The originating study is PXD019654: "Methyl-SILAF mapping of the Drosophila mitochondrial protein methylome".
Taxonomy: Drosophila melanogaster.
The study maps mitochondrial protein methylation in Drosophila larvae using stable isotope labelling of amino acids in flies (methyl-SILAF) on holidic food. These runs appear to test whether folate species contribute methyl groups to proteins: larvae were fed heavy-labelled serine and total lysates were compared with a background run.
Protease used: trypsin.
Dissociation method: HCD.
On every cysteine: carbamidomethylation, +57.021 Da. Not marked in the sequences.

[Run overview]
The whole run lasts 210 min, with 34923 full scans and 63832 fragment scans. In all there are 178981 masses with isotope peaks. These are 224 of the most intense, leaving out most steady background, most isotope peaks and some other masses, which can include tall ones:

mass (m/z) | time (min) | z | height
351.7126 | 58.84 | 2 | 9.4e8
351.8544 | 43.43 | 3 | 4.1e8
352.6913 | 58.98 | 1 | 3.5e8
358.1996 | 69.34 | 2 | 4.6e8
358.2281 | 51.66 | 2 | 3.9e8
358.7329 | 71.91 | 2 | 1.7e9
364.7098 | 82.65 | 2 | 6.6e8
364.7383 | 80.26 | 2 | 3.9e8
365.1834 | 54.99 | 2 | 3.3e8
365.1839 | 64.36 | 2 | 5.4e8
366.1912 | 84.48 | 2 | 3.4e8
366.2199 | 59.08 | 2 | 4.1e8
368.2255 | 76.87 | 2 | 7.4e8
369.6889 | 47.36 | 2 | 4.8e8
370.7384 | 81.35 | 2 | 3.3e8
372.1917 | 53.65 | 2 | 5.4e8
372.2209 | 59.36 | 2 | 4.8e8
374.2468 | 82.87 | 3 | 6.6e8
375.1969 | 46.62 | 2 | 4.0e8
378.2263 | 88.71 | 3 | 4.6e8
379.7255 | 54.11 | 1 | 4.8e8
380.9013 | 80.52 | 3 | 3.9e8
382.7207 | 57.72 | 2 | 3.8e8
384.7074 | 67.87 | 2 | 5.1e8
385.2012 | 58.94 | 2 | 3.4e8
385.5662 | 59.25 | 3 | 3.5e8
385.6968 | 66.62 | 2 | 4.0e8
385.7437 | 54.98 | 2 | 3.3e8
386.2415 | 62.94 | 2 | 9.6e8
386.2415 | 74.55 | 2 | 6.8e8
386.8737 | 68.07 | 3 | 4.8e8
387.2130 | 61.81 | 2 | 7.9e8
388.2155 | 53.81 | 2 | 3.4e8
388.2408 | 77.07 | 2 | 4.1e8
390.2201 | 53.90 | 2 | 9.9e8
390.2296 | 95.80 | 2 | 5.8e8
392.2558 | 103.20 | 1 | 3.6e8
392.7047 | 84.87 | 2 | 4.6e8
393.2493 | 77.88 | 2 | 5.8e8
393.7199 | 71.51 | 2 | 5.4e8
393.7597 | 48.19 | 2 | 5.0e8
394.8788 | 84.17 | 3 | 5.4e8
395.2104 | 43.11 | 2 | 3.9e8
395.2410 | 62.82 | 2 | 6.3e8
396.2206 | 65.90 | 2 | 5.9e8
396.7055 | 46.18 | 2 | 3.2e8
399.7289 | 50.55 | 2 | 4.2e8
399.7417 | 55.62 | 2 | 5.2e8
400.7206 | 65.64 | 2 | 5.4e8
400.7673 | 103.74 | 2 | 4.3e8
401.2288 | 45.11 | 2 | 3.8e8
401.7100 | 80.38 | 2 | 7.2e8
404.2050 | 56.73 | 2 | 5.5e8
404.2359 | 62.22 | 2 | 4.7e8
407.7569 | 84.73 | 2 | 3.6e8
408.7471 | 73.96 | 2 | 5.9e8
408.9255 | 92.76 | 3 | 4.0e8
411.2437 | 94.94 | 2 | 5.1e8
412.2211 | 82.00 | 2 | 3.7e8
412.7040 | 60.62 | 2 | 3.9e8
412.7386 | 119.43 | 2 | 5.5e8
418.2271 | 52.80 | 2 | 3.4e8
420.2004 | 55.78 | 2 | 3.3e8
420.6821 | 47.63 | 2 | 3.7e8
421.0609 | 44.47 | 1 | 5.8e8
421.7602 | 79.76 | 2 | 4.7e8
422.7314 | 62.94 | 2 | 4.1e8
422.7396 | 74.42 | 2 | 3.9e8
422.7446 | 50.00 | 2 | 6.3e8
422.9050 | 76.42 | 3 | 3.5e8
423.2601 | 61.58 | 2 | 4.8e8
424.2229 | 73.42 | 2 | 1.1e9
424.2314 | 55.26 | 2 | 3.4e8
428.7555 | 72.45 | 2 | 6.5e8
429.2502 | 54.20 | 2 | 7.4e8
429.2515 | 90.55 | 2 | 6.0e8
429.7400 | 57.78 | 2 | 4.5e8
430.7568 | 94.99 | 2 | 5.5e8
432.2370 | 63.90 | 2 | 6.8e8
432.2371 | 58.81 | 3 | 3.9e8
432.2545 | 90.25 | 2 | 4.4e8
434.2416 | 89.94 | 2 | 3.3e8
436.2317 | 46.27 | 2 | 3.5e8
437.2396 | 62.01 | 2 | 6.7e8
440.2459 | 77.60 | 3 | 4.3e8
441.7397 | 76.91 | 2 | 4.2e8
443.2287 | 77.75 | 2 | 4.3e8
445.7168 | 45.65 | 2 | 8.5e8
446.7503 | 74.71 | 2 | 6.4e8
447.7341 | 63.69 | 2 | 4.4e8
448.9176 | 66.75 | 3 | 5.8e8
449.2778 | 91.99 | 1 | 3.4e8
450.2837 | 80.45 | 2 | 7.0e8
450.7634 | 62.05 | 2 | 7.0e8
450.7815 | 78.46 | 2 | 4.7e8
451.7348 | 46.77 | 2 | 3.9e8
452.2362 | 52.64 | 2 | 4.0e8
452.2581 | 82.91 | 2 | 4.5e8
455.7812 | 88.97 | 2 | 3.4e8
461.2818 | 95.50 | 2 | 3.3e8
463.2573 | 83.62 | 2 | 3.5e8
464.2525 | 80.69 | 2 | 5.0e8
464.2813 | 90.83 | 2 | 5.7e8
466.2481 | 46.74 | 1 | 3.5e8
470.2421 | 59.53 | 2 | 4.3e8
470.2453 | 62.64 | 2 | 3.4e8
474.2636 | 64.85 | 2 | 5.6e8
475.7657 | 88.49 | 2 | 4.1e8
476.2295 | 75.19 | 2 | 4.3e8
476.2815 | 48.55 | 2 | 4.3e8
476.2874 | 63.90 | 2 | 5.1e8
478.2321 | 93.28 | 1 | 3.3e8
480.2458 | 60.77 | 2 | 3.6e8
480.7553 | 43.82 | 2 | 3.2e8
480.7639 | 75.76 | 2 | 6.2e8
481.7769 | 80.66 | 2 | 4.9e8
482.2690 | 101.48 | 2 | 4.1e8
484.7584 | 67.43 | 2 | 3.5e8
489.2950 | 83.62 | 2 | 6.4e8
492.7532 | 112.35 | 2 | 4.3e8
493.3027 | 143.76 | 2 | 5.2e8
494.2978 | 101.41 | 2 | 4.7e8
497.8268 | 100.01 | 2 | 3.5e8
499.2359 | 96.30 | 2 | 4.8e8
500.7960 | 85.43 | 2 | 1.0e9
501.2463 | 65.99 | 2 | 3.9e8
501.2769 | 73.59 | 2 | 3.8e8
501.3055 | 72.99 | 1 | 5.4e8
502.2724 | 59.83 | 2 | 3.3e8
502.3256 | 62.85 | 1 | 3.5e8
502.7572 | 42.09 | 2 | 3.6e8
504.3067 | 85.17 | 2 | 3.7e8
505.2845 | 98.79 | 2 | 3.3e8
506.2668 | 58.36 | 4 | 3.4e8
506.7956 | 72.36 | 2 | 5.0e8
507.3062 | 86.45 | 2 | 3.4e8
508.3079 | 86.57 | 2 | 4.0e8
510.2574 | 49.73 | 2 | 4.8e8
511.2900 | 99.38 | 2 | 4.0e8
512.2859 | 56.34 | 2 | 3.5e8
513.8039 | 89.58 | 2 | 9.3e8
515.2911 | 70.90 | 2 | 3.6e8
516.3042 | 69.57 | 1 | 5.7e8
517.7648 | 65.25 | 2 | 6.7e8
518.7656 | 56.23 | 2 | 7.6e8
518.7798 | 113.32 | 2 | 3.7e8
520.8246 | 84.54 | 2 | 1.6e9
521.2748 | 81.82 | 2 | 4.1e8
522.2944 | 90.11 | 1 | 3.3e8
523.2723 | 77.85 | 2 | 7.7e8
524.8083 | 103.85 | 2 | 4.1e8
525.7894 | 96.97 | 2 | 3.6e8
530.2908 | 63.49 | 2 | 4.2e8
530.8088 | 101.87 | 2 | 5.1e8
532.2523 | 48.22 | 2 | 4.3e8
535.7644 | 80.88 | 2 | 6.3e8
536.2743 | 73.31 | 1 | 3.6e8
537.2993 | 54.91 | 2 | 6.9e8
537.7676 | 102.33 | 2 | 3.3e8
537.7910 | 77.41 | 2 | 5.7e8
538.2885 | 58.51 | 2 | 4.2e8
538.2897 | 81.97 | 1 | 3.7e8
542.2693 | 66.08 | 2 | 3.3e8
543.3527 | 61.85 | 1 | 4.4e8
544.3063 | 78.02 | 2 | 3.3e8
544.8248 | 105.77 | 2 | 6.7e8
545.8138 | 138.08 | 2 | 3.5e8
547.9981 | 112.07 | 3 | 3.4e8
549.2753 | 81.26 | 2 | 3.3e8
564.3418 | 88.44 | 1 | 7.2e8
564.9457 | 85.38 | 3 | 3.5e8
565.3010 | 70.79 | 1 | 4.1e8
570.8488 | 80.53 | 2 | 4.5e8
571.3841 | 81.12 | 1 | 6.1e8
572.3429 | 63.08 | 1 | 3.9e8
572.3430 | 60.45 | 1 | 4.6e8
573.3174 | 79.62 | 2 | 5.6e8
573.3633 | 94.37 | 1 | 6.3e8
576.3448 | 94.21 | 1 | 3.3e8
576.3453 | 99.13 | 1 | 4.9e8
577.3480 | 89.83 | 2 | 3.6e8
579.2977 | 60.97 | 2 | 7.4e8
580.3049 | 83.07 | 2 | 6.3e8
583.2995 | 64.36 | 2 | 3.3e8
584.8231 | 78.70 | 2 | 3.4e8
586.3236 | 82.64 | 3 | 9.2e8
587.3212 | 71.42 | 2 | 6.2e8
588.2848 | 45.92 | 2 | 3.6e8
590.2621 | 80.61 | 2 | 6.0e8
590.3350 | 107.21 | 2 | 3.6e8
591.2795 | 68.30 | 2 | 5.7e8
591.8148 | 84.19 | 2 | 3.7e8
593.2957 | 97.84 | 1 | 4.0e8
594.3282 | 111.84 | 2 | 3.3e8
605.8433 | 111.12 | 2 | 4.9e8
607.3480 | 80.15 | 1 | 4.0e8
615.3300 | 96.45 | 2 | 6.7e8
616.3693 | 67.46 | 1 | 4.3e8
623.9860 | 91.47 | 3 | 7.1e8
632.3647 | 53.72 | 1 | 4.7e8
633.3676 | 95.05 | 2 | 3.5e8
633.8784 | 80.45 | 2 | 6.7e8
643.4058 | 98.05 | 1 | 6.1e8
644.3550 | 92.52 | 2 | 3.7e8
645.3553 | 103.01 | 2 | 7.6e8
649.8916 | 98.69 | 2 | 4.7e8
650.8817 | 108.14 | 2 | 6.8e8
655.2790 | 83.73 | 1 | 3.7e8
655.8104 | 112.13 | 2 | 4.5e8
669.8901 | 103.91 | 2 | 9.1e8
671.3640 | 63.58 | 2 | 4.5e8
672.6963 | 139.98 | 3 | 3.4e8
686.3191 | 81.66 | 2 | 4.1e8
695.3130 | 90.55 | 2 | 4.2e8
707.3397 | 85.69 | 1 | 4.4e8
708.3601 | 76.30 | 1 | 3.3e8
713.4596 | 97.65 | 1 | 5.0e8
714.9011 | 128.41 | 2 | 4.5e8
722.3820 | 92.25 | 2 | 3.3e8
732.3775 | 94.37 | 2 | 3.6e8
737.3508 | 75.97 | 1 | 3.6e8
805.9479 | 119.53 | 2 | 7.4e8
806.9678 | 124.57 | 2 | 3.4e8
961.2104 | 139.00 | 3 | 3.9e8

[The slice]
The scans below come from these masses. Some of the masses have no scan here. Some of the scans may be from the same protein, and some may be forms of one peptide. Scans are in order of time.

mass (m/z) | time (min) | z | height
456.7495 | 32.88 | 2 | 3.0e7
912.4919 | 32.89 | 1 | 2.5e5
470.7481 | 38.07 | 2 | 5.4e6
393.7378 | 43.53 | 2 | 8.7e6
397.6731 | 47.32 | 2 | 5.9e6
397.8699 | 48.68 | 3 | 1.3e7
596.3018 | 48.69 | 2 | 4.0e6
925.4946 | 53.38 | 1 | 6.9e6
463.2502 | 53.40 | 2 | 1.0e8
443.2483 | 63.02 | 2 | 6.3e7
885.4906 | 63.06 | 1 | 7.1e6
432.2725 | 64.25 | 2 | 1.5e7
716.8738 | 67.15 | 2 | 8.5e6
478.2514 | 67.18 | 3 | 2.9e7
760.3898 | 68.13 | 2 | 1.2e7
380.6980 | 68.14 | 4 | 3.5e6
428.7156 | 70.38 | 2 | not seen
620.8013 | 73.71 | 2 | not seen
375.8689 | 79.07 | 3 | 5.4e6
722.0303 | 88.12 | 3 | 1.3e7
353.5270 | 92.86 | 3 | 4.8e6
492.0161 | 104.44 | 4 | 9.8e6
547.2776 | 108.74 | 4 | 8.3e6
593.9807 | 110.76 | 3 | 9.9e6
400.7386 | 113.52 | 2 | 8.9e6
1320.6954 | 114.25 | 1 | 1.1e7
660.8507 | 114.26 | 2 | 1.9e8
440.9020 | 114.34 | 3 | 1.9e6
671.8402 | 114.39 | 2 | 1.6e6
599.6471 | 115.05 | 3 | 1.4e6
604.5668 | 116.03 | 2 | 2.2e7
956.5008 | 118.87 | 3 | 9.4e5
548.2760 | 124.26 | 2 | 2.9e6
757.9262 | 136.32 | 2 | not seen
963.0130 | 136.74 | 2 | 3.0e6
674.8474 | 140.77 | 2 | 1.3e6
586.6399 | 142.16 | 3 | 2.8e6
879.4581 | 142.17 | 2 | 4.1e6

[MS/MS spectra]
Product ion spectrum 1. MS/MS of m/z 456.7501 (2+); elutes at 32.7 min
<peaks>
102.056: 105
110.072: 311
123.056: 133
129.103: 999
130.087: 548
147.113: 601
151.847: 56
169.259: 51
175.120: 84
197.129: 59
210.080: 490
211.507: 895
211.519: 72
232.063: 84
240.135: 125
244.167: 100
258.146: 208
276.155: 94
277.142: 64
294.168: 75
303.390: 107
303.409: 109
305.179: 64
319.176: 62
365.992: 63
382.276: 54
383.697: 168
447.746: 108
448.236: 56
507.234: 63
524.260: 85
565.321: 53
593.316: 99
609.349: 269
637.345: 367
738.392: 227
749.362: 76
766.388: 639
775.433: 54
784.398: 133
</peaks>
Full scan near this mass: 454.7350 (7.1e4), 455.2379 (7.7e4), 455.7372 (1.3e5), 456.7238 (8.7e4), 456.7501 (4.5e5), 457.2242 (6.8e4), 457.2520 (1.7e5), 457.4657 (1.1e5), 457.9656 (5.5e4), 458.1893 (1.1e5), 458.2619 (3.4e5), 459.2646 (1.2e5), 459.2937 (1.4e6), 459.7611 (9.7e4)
Matched peaks: 147.113 [y1], 276.155 [y2], 775.433 [y6], 294.168 [b2], 524.260 [b4], 637.345 [b5], 319.176 [b5++], 766.388 [b6], 383.697 [b6++], 129.103 [y1-H2O], 130.087 [y1-NH3], 258.146 [y2-H2O], 277.142 [b2-NH3], 507.234 [b4-NH3], 749.362 [b6-NH3], 609.349 [a5], 738.392 [a6], 447.746 [precursor-H2O++], 448.236 [precursor-NH3++], 102.056 [imm. E], 110.072 [imm. H]
Putative peptide: HRETLEK (95%)
Protein: GM14349p (anon-WO0153538.36, Q9VAC1)

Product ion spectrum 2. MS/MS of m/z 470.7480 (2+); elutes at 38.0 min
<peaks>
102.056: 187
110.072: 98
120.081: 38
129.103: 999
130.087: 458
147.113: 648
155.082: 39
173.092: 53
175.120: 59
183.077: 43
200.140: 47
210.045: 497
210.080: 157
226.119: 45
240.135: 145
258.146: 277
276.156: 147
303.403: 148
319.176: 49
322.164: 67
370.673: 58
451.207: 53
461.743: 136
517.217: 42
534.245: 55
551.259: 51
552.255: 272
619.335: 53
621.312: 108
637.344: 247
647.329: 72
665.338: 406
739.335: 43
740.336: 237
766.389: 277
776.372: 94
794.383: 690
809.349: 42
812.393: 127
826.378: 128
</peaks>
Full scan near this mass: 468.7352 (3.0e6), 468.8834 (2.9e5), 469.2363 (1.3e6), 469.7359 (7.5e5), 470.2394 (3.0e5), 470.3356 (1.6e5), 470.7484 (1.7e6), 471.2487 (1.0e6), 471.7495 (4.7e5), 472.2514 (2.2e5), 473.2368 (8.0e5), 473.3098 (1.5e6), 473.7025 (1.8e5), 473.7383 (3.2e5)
Compared with scan 1, the neutral mass is about 28.00 Da heavier. Shared peaks include that scan's y1 and y2. Moved by the same mass: scan 1's b2 to 322.164, b4 to 552.255, b5 to 665.338, b6 to 794.383.
Matched peaks: 147.113 [y1], 276.156 [y2], 619.335 [y5], 322.164 [b2], 451.207 [b3], 552.255 [b4], 665.338 [b5], 794.383 [b6], 129.103 [y1-H2O], 130.087 [y1-NH3], 258.146 [y2-H2O], 534.245 [b4-H2O], 647.329 [b5-H2O], 776.372 [b6-H2O], 637.344 [a5], 766.389 [a6], 461.743 [precursor-H2O++], 102.056 [imm. E], 110.072 [imm. H]
Putative peptide: [Formyl]-HRETLEK (85%)
Protein: GM14349p (anon-WO0153538.36, Q9VAC1)

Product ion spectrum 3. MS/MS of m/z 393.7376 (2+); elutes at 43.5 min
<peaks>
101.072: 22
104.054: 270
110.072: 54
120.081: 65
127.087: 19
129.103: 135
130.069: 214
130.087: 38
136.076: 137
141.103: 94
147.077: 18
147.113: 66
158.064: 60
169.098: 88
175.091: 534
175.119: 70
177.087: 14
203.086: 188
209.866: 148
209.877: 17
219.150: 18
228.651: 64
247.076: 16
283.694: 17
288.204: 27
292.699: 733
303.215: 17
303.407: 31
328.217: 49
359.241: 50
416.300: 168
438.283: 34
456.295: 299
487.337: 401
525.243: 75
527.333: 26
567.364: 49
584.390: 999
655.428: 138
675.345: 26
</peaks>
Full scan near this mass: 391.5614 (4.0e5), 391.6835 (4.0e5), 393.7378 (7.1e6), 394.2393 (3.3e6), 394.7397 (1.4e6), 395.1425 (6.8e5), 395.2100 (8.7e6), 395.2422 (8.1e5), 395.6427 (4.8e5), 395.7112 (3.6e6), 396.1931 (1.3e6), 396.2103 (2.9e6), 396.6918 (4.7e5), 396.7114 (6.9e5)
Matched peaks: 147.113 [y1], 303.215 [y2], 416.300 [y3], 487.337 [y4], 584.390 [y5], 292.699 [y5++], 655.428 [y6], 328.217 [y6++], 203.086 [b2], 129.103 [y1-H2O], 130.087 [y1-NH3], 567.364 [y5-NH3], 175.091 [a2], 141.103 [int AP-CO], 169.098 [int AP], 438.283 [int PALR], 104.054 [imm. M]
Putative peptide: MAPALRK (99%)
Protein: Probable NADH dehydrogenase [ubiquinone] iron-sulfur protein 7, mitochondrial (ND-20, Q9VXK7)

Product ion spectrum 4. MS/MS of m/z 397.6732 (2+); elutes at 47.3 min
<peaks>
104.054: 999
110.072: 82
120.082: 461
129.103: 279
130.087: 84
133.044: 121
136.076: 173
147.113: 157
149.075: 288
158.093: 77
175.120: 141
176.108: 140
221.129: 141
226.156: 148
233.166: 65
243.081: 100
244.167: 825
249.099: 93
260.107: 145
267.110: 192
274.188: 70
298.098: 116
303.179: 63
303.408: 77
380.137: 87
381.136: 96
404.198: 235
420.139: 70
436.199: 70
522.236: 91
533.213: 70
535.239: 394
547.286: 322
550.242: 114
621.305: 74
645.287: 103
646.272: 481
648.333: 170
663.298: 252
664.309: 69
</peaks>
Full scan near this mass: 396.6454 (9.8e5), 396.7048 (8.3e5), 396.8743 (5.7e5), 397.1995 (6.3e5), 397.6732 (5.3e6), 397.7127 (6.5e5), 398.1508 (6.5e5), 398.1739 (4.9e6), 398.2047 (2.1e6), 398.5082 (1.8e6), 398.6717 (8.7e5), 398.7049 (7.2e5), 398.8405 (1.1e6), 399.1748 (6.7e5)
Matched peaks: 147.113 [y1], 533.213 [b5], 129.103 [y1-H2O], 130.087 [y1-NH3], 133.044 [imm. C(cam)]
Putative peptide: IGSDCDK (40%)
Protein: FXNA-like protease (Dmel\CG11961, Q4U2G8), if the peptide is right

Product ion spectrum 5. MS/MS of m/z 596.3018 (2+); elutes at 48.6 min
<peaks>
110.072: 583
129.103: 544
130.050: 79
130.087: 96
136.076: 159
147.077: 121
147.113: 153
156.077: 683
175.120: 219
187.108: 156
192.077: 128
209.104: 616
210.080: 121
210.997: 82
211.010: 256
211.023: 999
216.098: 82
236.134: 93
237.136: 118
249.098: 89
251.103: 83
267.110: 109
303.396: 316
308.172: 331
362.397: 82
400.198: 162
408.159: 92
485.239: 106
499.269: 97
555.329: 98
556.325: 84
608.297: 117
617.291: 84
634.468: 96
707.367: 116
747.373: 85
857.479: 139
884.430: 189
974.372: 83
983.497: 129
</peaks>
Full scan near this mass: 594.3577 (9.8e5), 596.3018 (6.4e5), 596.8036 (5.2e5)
Matched peaks: 156.077 [y1], 485.239 [y4], 747.373 [y6], 884.430 [y7], 983.497 [y8], 209.104 [b2], 308.172 [b3], 608.297 [b5], 707.367 [b6], 267.110 [y2-H2O], 237.136 [int HV], 400.198 [int VHY], 499.269 [int VHYV], 110.072 [imm. H], 136.076 [imm. Y]
Putative peptide: AHVHYVVTEH (99%)
Protein: GM14349p (anon-WO0153538.36, Q9VAC1)

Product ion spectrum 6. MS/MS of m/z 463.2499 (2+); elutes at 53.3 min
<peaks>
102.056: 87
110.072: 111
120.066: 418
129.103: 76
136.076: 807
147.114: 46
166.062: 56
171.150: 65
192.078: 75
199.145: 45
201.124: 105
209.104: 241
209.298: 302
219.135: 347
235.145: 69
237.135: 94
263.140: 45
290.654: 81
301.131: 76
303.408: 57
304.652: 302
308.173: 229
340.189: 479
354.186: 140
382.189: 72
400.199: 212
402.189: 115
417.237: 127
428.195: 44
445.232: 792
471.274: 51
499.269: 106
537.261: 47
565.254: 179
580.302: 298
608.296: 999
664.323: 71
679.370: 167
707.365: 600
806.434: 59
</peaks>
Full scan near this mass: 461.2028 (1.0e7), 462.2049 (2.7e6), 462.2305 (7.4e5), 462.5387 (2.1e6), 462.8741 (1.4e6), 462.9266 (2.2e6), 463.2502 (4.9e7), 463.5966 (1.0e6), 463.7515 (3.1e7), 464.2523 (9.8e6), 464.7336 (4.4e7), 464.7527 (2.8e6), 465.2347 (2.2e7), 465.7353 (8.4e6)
Compared with scan 5, this peptide measures about 266.10 Da lighter. The peaks in common include scan 5's b2, b3, b5 and b6. Shifted by that mass: scan 5's y4 to 219.135 (y2 here).
Matched peaks: 120.066 [y1], 219.135 [y2], 209.104 [b2], 308.173 [b3], 445.232 [b4], 608.296 [b5], 304.652 [b5++], 707.365 [b6], 354.186 [b6++], 806.434 [b7], 102.056 [y1-H2O], 201.124 [y2-H2O], 417.237 [a4], 580.302 [a5], 679.370 [a6], 171.150 [int VV-CO], 199.145 [int VV], 235.145 [int YV-CO], 237.135 [int HV], 263.140 [int YV], 301.131 [int HY], 400.199 [int VHY], 499.269 [int VHYV], 537.261 [int HVHY], 110.072 [imm. H], 136.076 [imm. Y]
Putative peptide: AHVHYVVT (99%)
Protein: GM14349p (anon-WO0153538.36, Q9VAC1)

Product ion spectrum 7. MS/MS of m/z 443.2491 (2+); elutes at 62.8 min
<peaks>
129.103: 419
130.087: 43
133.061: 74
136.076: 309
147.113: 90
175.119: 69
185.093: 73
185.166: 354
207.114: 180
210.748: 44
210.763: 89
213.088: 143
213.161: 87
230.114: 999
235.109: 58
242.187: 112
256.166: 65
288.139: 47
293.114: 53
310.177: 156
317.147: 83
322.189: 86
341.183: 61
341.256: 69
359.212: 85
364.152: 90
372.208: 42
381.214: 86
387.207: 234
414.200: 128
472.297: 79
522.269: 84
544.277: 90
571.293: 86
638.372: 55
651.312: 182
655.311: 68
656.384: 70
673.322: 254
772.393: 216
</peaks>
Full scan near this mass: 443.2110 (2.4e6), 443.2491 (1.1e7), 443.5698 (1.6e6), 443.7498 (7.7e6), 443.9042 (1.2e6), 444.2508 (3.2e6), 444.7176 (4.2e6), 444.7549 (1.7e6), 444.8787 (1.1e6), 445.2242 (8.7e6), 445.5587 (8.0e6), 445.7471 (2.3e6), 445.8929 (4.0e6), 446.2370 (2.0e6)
Matched peaks: 133.061 [y1], 230.114 [y2], 317.147 [y3], 414.200 [y4], 242.187 [b2], 341.256 [b3], 472.297 [b4], 656.384 [b6], 213.088 [y2-NH3], 638.372 [b6-H2O], 359.212 [int KVM]
Putative peptide: IKVMPSPN (99%)
Protein: GM14349p (anon-WO0153538.36, Q9VAC1)

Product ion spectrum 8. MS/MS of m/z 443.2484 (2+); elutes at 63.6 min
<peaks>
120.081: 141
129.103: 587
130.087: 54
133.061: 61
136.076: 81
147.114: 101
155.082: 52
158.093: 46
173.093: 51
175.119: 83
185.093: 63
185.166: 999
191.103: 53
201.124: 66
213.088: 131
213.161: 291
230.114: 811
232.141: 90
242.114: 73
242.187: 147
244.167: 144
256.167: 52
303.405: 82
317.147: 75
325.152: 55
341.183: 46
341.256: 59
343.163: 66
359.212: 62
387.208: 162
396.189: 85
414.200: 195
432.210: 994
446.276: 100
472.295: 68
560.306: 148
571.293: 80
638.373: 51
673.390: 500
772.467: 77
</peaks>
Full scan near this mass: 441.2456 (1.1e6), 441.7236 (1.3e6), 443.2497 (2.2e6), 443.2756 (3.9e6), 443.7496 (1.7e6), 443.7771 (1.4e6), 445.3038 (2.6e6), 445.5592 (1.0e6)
Same precursor as scan 7. The peaks in common include that scan's b2, b3, b4, y1, y2, y3 and y4.
Matched peaks: 133.061 [y1], 230.114 [y2], 317.147 [y3], 414.200 [y4], 242.187 [b2], 341.256 [b3], 472.295 [b4], 213.088 [y2-NH3], 396.189 [y4-H2O], 638.373 [b6-H2O], 359.212 [int KVM]
Putative peptide: IKVMPSPN (99%)
Protein: GM14349p (anon-WO0153538.36, Q9VAC1)

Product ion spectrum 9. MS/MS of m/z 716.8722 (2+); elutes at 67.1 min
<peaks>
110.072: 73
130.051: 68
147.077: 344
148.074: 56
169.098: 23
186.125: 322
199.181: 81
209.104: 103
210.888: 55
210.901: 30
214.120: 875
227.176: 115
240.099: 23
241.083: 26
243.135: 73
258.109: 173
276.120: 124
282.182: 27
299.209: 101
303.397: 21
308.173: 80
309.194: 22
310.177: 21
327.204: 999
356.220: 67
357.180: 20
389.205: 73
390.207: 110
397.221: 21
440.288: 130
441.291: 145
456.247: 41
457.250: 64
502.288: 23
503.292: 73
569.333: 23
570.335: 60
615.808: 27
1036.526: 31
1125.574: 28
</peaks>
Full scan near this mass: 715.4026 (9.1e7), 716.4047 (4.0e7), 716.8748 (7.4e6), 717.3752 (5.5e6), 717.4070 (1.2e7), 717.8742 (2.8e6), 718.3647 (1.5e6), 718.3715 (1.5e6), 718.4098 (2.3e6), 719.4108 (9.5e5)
Against scan 5, the neutral mass is about 241.14 Da heavier. The peaks in common include that scan's b2 and b3. Shifted by that mass: scan 5's y1 to 397.221 (y4 here), y7 to 1125.574 (y10 here).
Matched peaks: 397.221 [y4], 1125.574 [y10], 209.104 [b2], 308.173 [b3], 1036.526 [b9], 615.808 [b11++], 110.072 [imm. H]
Putative peptide: AHVHYVVTEHGIA (60%)
Protein: GM14349p (anon-WO0153538.36, Q9VAC1), if the peptide is right

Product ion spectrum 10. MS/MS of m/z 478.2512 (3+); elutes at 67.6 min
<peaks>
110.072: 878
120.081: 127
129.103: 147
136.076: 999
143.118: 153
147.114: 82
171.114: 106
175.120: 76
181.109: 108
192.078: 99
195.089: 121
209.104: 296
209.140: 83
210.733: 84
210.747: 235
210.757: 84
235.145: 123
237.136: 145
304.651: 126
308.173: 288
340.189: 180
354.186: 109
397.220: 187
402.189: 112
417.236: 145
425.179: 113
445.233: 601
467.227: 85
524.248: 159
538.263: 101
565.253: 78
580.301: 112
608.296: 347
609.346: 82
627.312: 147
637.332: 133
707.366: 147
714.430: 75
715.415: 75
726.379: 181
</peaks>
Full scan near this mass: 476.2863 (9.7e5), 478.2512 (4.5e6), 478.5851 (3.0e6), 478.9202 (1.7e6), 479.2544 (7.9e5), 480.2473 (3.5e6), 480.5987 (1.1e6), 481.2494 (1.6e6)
Relative to scan 5, the neutral mass is about 241.14 Da heavier. Shared peaks include scan 5's b2, b3, b5 and b6. Shifted by that mass: scan 5's y1 to 397.220 (y4 here), y4 to 726.379 (y7 here).
Matched peaks: 397.220 [y4], 627.312 [y6], 726.379 [y7], 209.104 [b2], 308.173 [b3], 445.233 [b4], 608.296 [b5], 304.651 [b5++], 707.366 [b6], 354.186 [b6++], 181.109 [a2], 417.236 [a4], 580.301 [a5], 143.118 [int GI-CO], 171.114 [int GI], 195.089 [int HG], 209.140 [int HV-CO], 237.136 [int HV], 425.179 [int TEHG], 467.227 [int VTEH], 110.072 [imm. H], 136.076 [imm. Y]
Putative peptide: AHVHYVVTEHGIA (99%)
Protein: GM14349p (anon-WO0153538.36, Q9VAC1)

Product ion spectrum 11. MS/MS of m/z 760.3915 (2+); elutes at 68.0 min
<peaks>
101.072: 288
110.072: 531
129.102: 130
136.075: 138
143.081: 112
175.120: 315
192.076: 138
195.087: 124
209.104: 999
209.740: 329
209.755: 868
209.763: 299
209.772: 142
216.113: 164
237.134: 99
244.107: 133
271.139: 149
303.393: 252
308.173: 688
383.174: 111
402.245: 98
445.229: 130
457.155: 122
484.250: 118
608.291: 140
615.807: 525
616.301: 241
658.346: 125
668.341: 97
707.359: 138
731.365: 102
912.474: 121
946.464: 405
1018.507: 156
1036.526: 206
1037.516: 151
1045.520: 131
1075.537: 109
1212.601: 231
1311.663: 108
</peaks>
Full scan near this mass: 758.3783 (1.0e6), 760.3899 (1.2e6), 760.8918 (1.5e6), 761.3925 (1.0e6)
Compared with scan 10, this peptide measures about 87.04 Da heavier. The peaks in common include scan 10's b2, b3, b4, b5 and b6. Moved by the same mass: that scan's y4 to 484.250 (y5 here).
Matched peaks: 484.250 [y5], 912.474 [y9], 1075.537 [y10], 1212.601 [y11], 1311.663 [y12], 209.104 [b2], 308.173 [b3], 445.229 [b4], 608.291 [b5], 707.359 [b6], 1036.526 [b9], 615.807 [b11++], 1018.507 [b9-H2O], 195.087 [int HG], 237.134 [int HV], 110.072 [imm. H], 136.075 [imm. Y]
Putative peptide: AHVHYVVTEHGIAS (99%)
Protein: GM14349p (anon-WO0153538.36, Q9VAC1)

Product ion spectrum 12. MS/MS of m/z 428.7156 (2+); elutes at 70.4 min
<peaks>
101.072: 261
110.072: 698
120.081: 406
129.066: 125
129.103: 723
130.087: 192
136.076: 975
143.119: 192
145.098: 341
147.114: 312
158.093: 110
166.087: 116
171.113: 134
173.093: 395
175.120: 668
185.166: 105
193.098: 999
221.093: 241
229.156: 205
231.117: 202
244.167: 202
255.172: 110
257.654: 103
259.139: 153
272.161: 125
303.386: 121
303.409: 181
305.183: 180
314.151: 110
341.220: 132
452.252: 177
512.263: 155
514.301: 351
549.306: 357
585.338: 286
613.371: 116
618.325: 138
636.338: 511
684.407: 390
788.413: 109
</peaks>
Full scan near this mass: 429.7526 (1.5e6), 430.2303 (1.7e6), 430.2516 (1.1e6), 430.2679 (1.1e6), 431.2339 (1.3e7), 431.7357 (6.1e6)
Matched peaks: 147.114 [y1], 305.183 [y3], 452.252 [y4], 549.306 [y5], 636.338 [y6], 221.093 [b2], 129.103 [y1-H2O], 130.087 [y1-NH3], 618.325 [y6-H2O], 193.098 [a2], 120.081 [imm. F], 136.076 [imm. Y]
Putative peptide: GYSPFGTK (99%)
Protein: Probable NADH dehydrogenase [ubiquinone] iron-sulfur protein 7, mitochondrial (ND-20, Q9VXK7)

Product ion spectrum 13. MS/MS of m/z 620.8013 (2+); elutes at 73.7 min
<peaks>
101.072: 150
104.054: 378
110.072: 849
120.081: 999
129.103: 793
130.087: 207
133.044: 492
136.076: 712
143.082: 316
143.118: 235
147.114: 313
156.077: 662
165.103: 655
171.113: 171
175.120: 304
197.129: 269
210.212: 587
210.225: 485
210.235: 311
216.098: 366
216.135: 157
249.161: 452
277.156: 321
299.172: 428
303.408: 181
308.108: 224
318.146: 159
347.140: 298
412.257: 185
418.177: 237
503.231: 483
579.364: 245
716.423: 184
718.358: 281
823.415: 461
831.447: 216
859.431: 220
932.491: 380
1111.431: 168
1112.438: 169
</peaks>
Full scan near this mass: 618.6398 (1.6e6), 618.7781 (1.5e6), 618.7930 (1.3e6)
Matched peaks: 503.231 [y5], 718.358 [y7], 831.447 [y8], 932.491 [y9], 308.108 [b2], 120.081 [imm. F], 133.044 [imm. C(cam)]
Putative peptide: FCTISKPAGCV with an M+1 precursor (85%)
Protein: CG14957 protein (CG14957, A4V9Y0)

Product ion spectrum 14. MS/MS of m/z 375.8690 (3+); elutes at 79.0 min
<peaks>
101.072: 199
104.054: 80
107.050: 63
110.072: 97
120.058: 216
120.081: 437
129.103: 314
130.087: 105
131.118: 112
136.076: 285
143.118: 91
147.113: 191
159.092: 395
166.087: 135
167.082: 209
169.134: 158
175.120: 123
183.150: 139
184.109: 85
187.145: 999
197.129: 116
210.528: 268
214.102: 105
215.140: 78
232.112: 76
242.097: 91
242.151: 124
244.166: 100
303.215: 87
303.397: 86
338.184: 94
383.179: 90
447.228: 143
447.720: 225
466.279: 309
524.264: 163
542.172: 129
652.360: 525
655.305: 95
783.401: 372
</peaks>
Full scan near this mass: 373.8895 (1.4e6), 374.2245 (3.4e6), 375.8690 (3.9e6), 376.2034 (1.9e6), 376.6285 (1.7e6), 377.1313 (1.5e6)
Matched peaks: 147.113 [y1], 303.215 [y2], 466.279 [y3], 652.360 [y4], 783.401 [y5], 215.140 [b2], 129.103 [y1-H2O], 130.087 [y1-NH3], 447.720 [y6-NH3++], 197.129 [b2-H2O], 187.145 [a2], 242.151 [int LQ], 101.072 [imm. Q], 104.054 [imm. M], 136.076 [imm. Y], 159.092 [imm. W]
Putative peptide: TLQMWYRK (99%)
Protein: Probable NADH dehydrogenase [ubiquinone] iron-sulfur protein 7, mitochondrial (ND-20, Q9VXK7)

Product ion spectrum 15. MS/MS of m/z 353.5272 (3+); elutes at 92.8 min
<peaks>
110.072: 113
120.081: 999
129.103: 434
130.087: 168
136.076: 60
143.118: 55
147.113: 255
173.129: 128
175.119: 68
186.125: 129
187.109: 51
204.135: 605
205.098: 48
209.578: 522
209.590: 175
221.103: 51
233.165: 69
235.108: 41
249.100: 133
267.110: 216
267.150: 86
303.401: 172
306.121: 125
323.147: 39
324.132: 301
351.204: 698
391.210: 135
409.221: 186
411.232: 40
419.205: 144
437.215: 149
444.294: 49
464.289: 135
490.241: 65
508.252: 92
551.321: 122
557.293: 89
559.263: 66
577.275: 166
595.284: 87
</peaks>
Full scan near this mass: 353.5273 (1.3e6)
Matched peaks: 147.113 [y1], 204.135 [y2], 351.204 [y3], 464.289 [y4], 551.321 [y5], 267.110 [b2], 324.132 [b3], 437.215 [b4], 508.252 [b5], 595.284 [b6], 129.103 [y1-H2O], 130.087 [y1-NH3], 186.125 [y2-H2O], 187.109 [y2-NH3], 249.100 [b2-H2O], 306.121 [b3-H2O], 419.205 [b4-H2O], 490.241 [b5-H2O], 577.275 [b6-H2O], 409.221 [a4], 205.098 [int FG], 110.072 [imm. H], 120.081 [imm. F]
Putative peptide: EHGIASLFGK (99%)
Protein: GM14349p (anon-WO0153538.36, Q9VAC1)

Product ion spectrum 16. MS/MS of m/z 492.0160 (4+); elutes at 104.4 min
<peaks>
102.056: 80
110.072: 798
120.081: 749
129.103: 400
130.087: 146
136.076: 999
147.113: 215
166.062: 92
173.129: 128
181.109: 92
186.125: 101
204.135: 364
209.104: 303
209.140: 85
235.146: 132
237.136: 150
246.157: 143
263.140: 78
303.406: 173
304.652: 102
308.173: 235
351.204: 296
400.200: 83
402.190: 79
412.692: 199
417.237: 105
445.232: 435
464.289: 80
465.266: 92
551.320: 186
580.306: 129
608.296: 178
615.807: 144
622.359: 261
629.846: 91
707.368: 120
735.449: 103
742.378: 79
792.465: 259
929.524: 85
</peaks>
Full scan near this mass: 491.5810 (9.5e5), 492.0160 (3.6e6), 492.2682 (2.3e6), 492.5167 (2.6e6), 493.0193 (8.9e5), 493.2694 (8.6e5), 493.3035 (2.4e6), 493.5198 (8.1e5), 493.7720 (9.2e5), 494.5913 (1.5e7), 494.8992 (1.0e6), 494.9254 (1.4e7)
Against scan 11, the neutral mass is about 445.27 Da heavier. Shared peaks include scan 11's b2, b3, b4, b5, b6 and b11++. Shifted by that mass: that scan's y5 to 929.524 (y9 here).
Matched peaks: 147.113 [y1], 204.135 [y2], 351.204 [y3], 464.289 [y4], 551.320 [y5], 622.359 [y6], 735.449 [y7], 792.465 [y8], 929.524 [y9], 465.266 [y9++], 580.306 [y11++], 629.846 [y12++], 209.104 [b2], 308.173 [b3], 445.232 [b4], 608.296 [b5], 304.652 [b5++], 707.368 [b6], 615.807 [b11++], 129.103 [y1-H2O], 130.087 [y1-NH3], 186.125 [y2-H2O], 742.378 [b14-H2O++], 181.109 [a2], 417.237 [a4], 209.140 [int HV-CO], 235.146 [int YV-CO], 237.136 [int HV], 263.140 [int YV], 400.200 [int VHY], 102.056 [imm. E], 110.072 [imm. H], 120.081 [imm. F], 136.076 [imm. Y]
Putative peptide: AHVHYVVTEHGIASLFGK (99%)
Protein: GM14349p (anon-WO0153538.36, Q9VAC1)

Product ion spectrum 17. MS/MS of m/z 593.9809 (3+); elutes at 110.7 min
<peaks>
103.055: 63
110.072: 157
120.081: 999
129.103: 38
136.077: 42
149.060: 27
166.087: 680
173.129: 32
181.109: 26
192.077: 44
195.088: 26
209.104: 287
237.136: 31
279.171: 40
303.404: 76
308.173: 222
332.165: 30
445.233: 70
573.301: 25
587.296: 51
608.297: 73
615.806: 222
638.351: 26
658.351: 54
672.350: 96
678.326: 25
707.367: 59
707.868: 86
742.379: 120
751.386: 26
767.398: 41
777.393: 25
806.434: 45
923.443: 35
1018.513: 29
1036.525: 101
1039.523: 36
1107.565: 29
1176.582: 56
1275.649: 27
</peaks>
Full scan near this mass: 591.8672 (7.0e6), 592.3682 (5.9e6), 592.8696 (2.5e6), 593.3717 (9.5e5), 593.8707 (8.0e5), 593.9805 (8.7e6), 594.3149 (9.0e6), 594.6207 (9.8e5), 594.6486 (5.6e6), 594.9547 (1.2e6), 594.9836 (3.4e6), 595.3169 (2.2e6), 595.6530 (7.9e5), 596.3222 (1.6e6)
Against scan 16, this peptide measures about 185.11 Da lighter. Recurring here: that scan's b2, b3, b4, b5, b6 and b11++. Moved by the same mass: scan 16's y3 to 166.087 (y1 here), y4 to 279.171 (y2 here).
Matched peaks: 166.087 [y1], 279.171 [y2], 209.104 [b2], 308.173 [b3], 445.233 [b4], 608.297 [b5], 707.367 [b6], 806.434 [b7], 1036.525 [b9], 587.296 [b10++], 615.806 [b11++], 672.350 [b12++], 707.868 [b13++], 751.386 [b14++], 1018.513 [b9-H2O], 742.379 [b14-H2O++], 181.109 [a2], 195.088 [int HG], 237.136 [int HV], 110.072 [imm. H], 120.081 [imm. F], 136.077 [imm. Y]
Putative peptide: AHVHYVVTEHGIASLF (99%)
Protein: GM14349p (anon-WO0153538.36, Q9VAC1)

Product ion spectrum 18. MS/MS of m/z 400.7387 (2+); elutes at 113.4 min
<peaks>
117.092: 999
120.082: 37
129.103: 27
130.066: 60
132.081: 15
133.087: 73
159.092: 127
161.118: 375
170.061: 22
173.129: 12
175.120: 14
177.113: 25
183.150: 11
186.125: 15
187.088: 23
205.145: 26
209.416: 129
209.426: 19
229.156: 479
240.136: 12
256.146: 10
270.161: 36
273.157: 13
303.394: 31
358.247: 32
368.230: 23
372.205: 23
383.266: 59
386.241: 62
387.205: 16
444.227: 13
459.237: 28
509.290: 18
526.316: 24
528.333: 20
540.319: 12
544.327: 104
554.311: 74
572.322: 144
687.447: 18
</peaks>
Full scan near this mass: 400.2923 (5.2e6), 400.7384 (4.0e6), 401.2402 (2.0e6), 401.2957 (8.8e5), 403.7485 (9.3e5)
Matched peaks: 229.156 [y2], 186.125 [b2], 273.157 [b3], 386.241 [b4], 572.322 [b5], 368.230 [b4-H2O], 554.311 [b5-H2O], 358.247 [a4], 544.327 [a5], 387.205 [int SIW], 444.227 [int GSIW], 159.092 [imm. W]
Putative peptide: KGSIWPL (70%); alternatively KGSLWPL (20%)
Protein: Probable NADH dehydrogenase [ubiquinone] iron-sulfur protein 7, mitochondrial (ND-20, Q9VXK7)

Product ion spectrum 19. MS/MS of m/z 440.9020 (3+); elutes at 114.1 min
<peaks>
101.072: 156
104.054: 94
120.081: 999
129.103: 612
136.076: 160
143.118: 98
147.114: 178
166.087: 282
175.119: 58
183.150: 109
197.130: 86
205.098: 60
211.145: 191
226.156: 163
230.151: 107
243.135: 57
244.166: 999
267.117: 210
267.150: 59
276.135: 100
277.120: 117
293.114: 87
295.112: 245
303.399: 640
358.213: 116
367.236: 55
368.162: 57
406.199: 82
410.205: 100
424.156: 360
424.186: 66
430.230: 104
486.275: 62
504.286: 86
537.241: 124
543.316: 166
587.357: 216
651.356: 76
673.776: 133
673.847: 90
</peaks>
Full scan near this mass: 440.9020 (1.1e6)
Matched peaks: 147.114 [y1], 244.166 [y2], 430.230 [y4], 543.316 [y5], 295.112 [b2], 424.156 [b3], 537.241 [b4], 129.103 [y1-H2O], 226.156 [y2-H2O], 267.117 [a2], 406.199 [int YEL], 101.072 [imm. Q], 104.054 [imm. M], 136.076 [imm. Y]
Putative peptide: MYELIQIADPK (99%)
Protein: GM14349p (anon-WO0153538.36, Q9VAC1)

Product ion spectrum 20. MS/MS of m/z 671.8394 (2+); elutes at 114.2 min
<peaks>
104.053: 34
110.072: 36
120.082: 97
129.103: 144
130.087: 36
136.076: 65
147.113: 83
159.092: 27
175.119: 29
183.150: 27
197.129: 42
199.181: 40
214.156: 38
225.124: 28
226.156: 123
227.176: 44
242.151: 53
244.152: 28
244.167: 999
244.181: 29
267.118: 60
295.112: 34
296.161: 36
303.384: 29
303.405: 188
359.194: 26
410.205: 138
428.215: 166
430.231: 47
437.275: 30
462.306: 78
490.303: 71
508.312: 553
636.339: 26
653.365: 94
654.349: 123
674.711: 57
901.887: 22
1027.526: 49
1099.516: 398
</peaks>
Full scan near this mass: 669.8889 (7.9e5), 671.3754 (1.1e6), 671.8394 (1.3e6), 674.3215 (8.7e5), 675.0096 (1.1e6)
Matched peaks: none made
Putative peptide: no reliable match

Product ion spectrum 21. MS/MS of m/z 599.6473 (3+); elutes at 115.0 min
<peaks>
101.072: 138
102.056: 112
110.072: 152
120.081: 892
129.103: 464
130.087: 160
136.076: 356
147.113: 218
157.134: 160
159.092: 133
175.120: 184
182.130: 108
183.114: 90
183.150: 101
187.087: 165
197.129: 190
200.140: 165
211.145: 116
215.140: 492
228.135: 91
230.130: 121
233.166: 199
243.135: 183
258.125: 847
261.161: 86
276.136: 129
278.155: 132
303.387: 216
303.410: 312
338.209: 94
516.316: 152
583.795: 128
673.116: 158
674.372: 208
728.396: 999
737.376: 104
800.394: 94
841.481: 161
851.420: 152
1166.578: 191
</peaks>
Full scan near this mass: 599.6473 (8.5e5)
Matched peaks: 147.113 [y1], 278.155 [y2], 674.372 [y5], 1166.578 [y10], 583.795 [y10++], 243.135 [b2], 129.103 [y1-H2O], 130.087 [y1-NH3], 338.209 [b3-H2O], 102.056 [a1], 215.140 [a2], 101.072 [imm. Q], 110.072 [imm. H], 120.081 [imm. F], 159.092 [imm. W]
Putative peptide: EILFQSGPNHPWLMK (90%)
Protein: FXNA-like protease (Dmel\CG11961, Q4U2G8)

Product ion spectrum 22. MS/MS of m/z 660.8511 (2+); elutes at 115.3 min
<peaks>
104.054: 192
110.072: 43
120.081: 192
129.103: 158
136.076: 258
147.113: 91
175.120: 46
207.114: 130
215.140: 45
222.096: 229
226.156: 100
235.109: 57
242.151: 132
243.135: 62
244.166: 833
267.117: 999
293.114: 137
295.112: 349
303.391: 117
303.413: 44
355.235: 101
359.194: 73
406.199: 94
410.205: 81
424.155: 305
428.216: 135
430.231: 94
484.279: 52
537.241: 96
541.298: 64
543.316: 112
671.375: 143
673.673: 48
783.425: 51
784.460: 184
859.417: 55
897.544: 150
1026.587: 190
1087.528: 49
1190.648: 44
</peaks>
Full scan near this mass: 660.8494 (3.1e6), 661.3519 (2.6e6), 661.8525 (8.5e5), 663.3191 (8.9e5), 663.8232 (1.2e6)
The same neutral mass as scan 19, in a different charge state. The peaks in common include scan 19's b2, b3, b4, y1, y2, y4 and y5.
Matched peaks: 147.113 [y1], 244.166 [y2], 359.194 [y3], 430.231 [y4], 543.316 [y5], 671.375 [y6], 784.460 [y7], 897.544 [y8], 1026.587 [y9], 295.112 [b2], 424.155 [b3], 537.241 [b4], 129.103 [y1-H2O], 226.156 [y2-H2O], 267.117 [a2], 215.140 [int EL-CO], 242.151 [int IQ], 243.135 [int EL], 293.114 [int YE], 355.235 [int LIQ], 406.199 [int YEL], 428.216 [int QIAD], 484.279 [int ELIQ], 104.054 [imm. M], 136.076 [imm. Y]
Putative peptide: MYELIQIADPK (99%)
Protein: GM14349p (anon-WO0153538.36, Q9VAC1)

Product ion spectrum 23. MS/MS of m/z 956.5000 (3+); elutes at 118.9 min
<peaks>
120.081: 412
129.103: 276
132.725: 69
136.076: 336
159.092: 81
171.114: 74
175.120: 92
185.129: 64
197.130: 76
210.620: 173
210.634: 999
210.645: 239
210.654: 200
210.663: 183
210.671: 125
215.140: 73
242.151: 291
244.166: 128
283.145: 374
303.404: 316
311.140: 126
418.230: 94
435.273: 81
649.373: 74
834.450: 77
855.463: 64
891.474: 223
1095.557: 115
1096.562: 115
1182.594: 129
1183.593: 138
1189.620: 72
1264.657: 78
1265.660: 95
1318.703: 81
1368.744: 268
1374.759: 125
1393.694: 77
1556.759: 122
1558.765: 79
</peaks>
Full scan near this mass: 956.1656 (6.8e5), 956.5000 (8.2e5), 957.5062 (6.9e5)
Matched peaks: none made
Putative peptide: no reliable match

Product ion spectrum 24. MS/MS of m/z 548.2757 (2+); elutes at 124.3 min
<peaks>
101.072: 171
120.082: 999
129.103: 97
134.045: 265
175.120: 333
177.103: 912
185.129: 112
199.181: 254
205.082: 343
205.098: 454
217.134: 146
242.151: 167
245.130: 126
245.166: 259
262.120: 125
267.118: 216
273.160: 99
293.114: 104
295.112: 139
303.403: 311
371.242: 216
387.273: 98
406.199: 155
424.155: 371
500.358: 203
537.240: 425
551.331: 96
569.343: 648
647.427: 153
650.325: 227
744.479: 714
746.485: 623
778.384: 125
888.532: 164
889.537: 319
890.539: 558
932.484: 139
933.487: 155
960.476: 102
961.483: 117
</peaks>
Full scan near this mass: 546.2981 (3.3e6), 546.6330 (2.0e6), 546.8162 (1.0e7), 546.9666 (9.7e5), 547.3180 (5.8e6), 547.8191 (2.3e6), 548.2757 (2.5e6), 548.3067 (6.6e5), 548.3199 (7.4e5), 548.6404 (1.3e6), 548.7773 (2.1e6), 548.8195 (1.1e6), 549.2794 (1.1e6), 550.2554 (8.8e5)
Relative to scan 19, this peptide measures about 225.15 Da lighter. Shared peaks include that scan's b2, b3 and b4. Moved by the same mass: scan 19's y4 to 205.082 (y2 here).
Matched peaks: 134.045 [y1], 205.082 [y2], 295.112 [b2], 424.155 [b3], 537.240 [b4], 650.325 [b5], 778.384 [b6], 267.118 [a2], 101.072 [imm. Q]
Putative peptide: MYELIQIAD (99%)
Protein: GM14349p (anon-WO0153538.36, Q9VAC1)

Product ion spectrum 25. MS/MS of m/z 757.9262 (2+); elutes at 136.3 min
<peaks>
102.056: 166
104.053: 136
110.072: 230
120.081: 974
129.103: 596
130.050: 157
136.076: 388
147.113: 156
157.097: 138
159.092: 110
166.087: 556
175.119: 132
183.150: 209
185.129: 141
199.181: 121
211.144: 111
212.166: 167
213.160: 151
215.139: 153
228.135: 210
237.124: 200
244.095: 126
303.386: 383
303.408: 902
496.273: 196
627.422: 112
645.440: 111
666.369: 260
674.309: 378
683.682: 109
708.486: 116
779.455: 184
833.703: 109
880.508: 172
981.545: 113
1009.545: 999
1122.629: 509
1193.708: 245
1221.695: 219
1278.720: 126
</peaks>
Matched peaks: 166.087 [y1], 237.124 [y2], 666.369 [b6], 779.455 [b7], 880.508 [b8], 1009.545 [b9], 1122.629 [b10], 1221.695 [b11], 1278.720 [b12], 496.273 [b9-H2O++], 981.545 [a9], 1193.708 [a11], 129.103 [int VG-CO], 157.097 [int VG], 183.150 [int LP-CO], 211.144 [int LP], 213.160 [int LV], 215.139 [int LT], 228.135 [int NL], 102.056 [imm. E], 120.081 [imm. F]
Putative peptide: RLPNANLTELVGAF (99%)
Protein: tyrosinase (Q27598)

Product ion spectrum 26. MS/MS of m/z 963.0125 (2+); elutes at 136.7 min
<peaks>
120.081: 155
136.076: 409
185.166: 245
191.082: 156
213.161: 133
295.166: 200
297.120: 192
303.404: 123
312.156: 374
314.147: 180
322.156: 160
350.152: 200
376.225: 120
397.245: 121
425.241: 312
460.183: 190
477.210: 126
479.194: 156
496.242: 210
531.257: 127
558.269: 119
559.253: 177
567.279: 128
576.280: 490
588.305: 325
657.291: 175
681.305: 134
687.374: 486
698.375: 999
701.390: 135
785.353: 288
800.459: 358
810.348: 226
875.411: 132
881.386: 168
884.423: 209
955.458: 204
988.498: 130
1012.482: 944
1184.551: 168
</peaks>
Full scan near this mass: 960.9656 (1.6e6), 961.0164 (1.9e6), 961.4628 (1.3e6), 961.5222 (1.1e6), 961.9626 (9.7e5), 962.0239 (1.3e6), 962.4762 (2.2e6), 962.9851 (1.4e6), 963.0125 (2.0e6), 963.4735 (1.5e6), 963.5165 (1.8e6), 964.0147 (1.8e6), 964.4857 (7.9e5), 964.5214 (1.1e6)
Matched peaks: 698.375 [y7], 1012.482 [y10], 312.156 [int PVD], 376.225 [int IYV], 425.241 [int IPVD], 496.242 [int PPTAE], 567.279 [int PPTAEA], 588.305 [int PVDIY], 687.374 [int PVDIYV], 136.076 [imm. Y]
Putative peptide: IIPVDIYVPGCPPTAEAL (45%)
Protein: Probable NADH dehydrogenase [ubiquinone] iron-sulfur protein 7, mitochondrial (ND-20, Q9VXK7), if the peptide is right

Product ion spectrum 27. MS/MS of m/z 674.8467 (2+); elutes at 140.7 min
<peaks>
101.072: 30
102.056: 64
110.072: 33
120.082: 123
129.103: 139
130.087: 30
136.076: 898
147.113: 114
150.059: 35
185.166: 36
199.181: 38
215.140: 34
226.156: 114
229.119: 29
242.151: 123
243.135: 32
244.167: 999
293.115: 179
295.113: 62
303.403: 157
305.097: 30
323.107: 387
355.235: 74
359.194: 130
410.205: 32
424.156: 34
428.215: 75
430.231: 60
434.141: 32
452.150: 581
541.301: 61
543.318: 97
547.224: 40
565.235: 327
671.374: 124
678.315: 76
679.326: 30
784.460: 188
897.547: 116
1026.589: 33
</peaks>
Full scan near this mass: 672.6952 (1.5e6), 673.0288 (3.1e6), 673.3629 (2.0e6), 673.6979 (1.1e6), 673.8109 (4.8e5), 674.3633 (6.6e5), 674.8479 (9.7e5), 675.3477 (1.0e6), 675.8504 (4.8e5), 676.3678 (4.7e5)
Compared with scan 22, the neutral mass is about 27.99 Da heavier. The peaks in common include that scan's y2, y3, y4, y5, y6, y7, y8 and y9. Shifted by that mass: scan 22's b2 to 323.107, b3 to 452.150, b4 to 565.235.
Matched peaks: 147.113 [y1], 244.167 [y2], 359.194 [y3], 430.231 [y4], 543.318 [y5], 671.374 [y6], 784.460 [y7], 897.547 [y8], 1026.589 [y9], 323.107 [b2], 452.150 [b3], 565.235 [b4], 678.315 [b5], 129.103 [y1-H2O], 130.087 [y1-NH3], 226.156 [y2-H2O], 305.097 [b2-H2O], 434.141 [b3-H2O], 547.224 [b4-H2O], 295.113 [a2], 424.156 [a3], 215.140 [int EL-CO], 242.151 [int IQ], 243.135 [int EL], 293.115 [int YE], 355.235 [int LIQ], 428.215 [int QIAD], 101.072 [imm. Q], 102.056 [imm. E], 136.076 [imm. Y]
Putative peptide: [Formyl]-MYELIQIADPK (80%)
Protein: GM14349p (anon-WO0153538.36, Q9VAC1), if the peptide is right

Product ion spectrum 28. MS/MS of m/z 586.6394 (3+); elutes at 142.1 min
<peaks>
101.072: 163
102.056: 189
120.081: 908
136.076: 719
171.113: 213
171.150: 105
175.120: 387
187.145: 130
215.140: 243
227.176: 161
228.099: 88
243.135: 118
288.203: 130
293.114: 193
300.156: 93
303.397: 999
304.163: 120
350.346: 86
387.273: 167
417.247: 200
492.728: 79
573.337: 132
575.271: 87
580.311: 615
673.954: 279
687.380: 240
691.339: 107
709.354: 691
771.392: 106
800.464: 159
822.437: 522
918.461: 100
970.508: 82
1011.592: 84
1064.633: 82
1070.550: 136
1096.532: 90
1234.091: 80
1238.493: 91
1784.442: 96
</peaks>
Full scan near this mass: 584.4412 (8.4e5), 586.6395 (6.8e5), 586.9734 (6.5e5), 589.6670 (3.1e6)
Matched peaks: 175.120 [y1], 304.163 [y2], 417.247 [y3], 580.311 [y4], 709.354 [y5], 822.437 [y6], 1070.550 [y8], 215.140 [b2], 691.339 [y5-H2O], 771.392 [b8-H2O], 918.461 [b9-H2O], 187.145 [a2], 243.135 [int LE], 293.114 [int EY], 102.056 [imm. E], 120.081 [imm. F], 136.076 [imm. Y]
Putative peptide: LTGSTLDTFLEYIER (99%)
Protein: Small ribosomal subunit protein uS10m (mRpS10, Q9VFB2)

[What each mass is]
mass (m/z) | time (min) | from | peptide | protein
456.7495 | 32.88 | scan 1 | HRETLEK | GM14349p (Q9VAC1)
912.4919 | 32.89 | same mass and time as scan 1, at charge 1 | HRETLEK | GM14349p (Q9VAC1)
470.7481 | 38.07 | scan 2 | [Formyl]-HRETLEK | GM14349p (Q9VAC1)
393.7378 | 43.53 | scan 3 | MAPALRK | ND-20
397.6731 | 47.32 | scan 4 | IGSDCDK (only a guess) | FXNA-like protease (Q4U2G8), if the peptide is right
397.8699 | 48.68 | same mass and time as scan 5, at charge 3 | AHVHYVVTEH | GM14349p (Q9VAC1)
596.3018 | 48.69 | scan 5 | AHVHYVVTEH | GM14349p (Q9VAC1)
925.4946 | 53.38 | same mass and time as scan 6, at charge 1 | AHVHYVVT | GM14349p (Q9VAC1)
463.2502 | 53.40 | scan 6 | AHVHYVVT | GM14349p (Q9VAC1)
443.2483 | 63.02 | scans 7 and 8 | IKVMPSPN | GM14349p (Q9VAC1)
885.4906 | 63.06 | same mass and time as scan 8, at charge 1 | IKVMPSPN | GM14349p (Q9VAC1)
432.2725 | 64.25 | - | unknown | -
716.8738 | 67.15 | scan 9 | AHVHYVVTEHGIA (uncertain) | GM14349p (Q9VAC1), if the peptide is right
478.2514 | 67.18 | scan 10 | AHVHYVVTEHGIA | GM14349p (Q9VAC1)
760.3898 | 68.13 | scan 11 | AHVHYVVTEHGIAS | GM14349p (Q9VAC1)
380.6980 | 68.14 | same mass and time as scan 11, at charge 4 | AHVHYVVTEHGIAS | GM14349p (Q9VAC1)
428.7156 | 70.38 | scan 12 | GYSPFGTK | ND-20
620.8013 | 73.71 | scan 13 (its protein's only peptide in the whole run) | FCTISKPAGCV with an M+1 precursor | CG14957 protein (A4V9Y0) (rests on one peptide)
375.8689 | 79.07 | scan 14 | TLQMWYRK | ND-20
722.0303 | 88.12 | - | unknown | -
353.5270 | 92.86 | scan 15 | EHGIASLFGK | GM14349p (Q9VAC1)
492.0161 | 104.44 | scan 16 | AHVHYVVTEHGIASLFGK | GM14349p (Q9VAC1)
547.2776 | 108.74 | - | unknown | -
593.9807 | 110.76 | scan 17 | AHVHYVVTEHGIASLF | GM14349p (Q9VAC1)
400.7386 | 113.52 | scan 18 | KGSIWPL (I or L uncertain) | ND-20
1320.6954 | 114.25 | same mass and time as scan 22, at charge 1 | MYELIQIADPK | GM14349p (Q9VAC1)
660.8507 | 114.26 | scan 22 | MYELIQIADPK | GM14349p (Q9VAC1)
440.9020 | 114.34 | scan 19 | MYELIQIADPK | GM14349p (Q9VAC1)
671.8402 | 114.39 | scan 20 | unknown | -
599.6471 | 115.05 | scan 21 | EILFQSGPNHPWLMK | FXNA-like protease (Q4U2G8)
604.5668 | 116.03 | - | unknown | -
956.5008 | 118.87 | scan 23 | unknown | -
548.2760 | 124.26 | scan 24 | MYELIQIAD | GM14349p (Q9VAC1)
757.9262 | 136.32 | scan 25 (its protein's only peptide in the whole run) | RLPNANLTELVGAF | tyrosinase (Q27598) (rests on one peptide)
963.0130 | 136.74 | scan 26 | IIPVDIYVPGCPPTAEAL (only a guess) | ND-20, if the peptide is right
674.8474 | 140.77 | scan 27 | [Formyl]-MYELIQIADPK (uncertain) | GM14349p (Q9VAC1), if the peptide is right
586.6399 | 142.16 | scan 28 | LTGSTLDTFLEYIER | mRpS10
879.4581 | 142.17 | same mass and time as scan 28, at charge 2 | LTGSTLDTFLEYIER | mRpS10

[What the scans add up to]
- Scans 1, 2, 5, 6, 7, 8, 10, 11, 15, 16, 17, 19, 22 and 24: 11 peptides of GM14349p (anon-WO0153538.36, Q9VAC1). These scans cover residues 424-441, 447-464 and 470-477 of its 477 residues. Scans 9 and 27 may belong here too.
- Scans 3, 12, 14 and 18: 4 peptides of Probable NADH dehydrogenase [ubiquinone] iron-sulfur protein 7, mitochondrial (ND-20, Q9VXK7). These scans cover residues 56-63, 84-90, 138-144 and 214-221 of its 221 residues. Scan 26 may belong here too.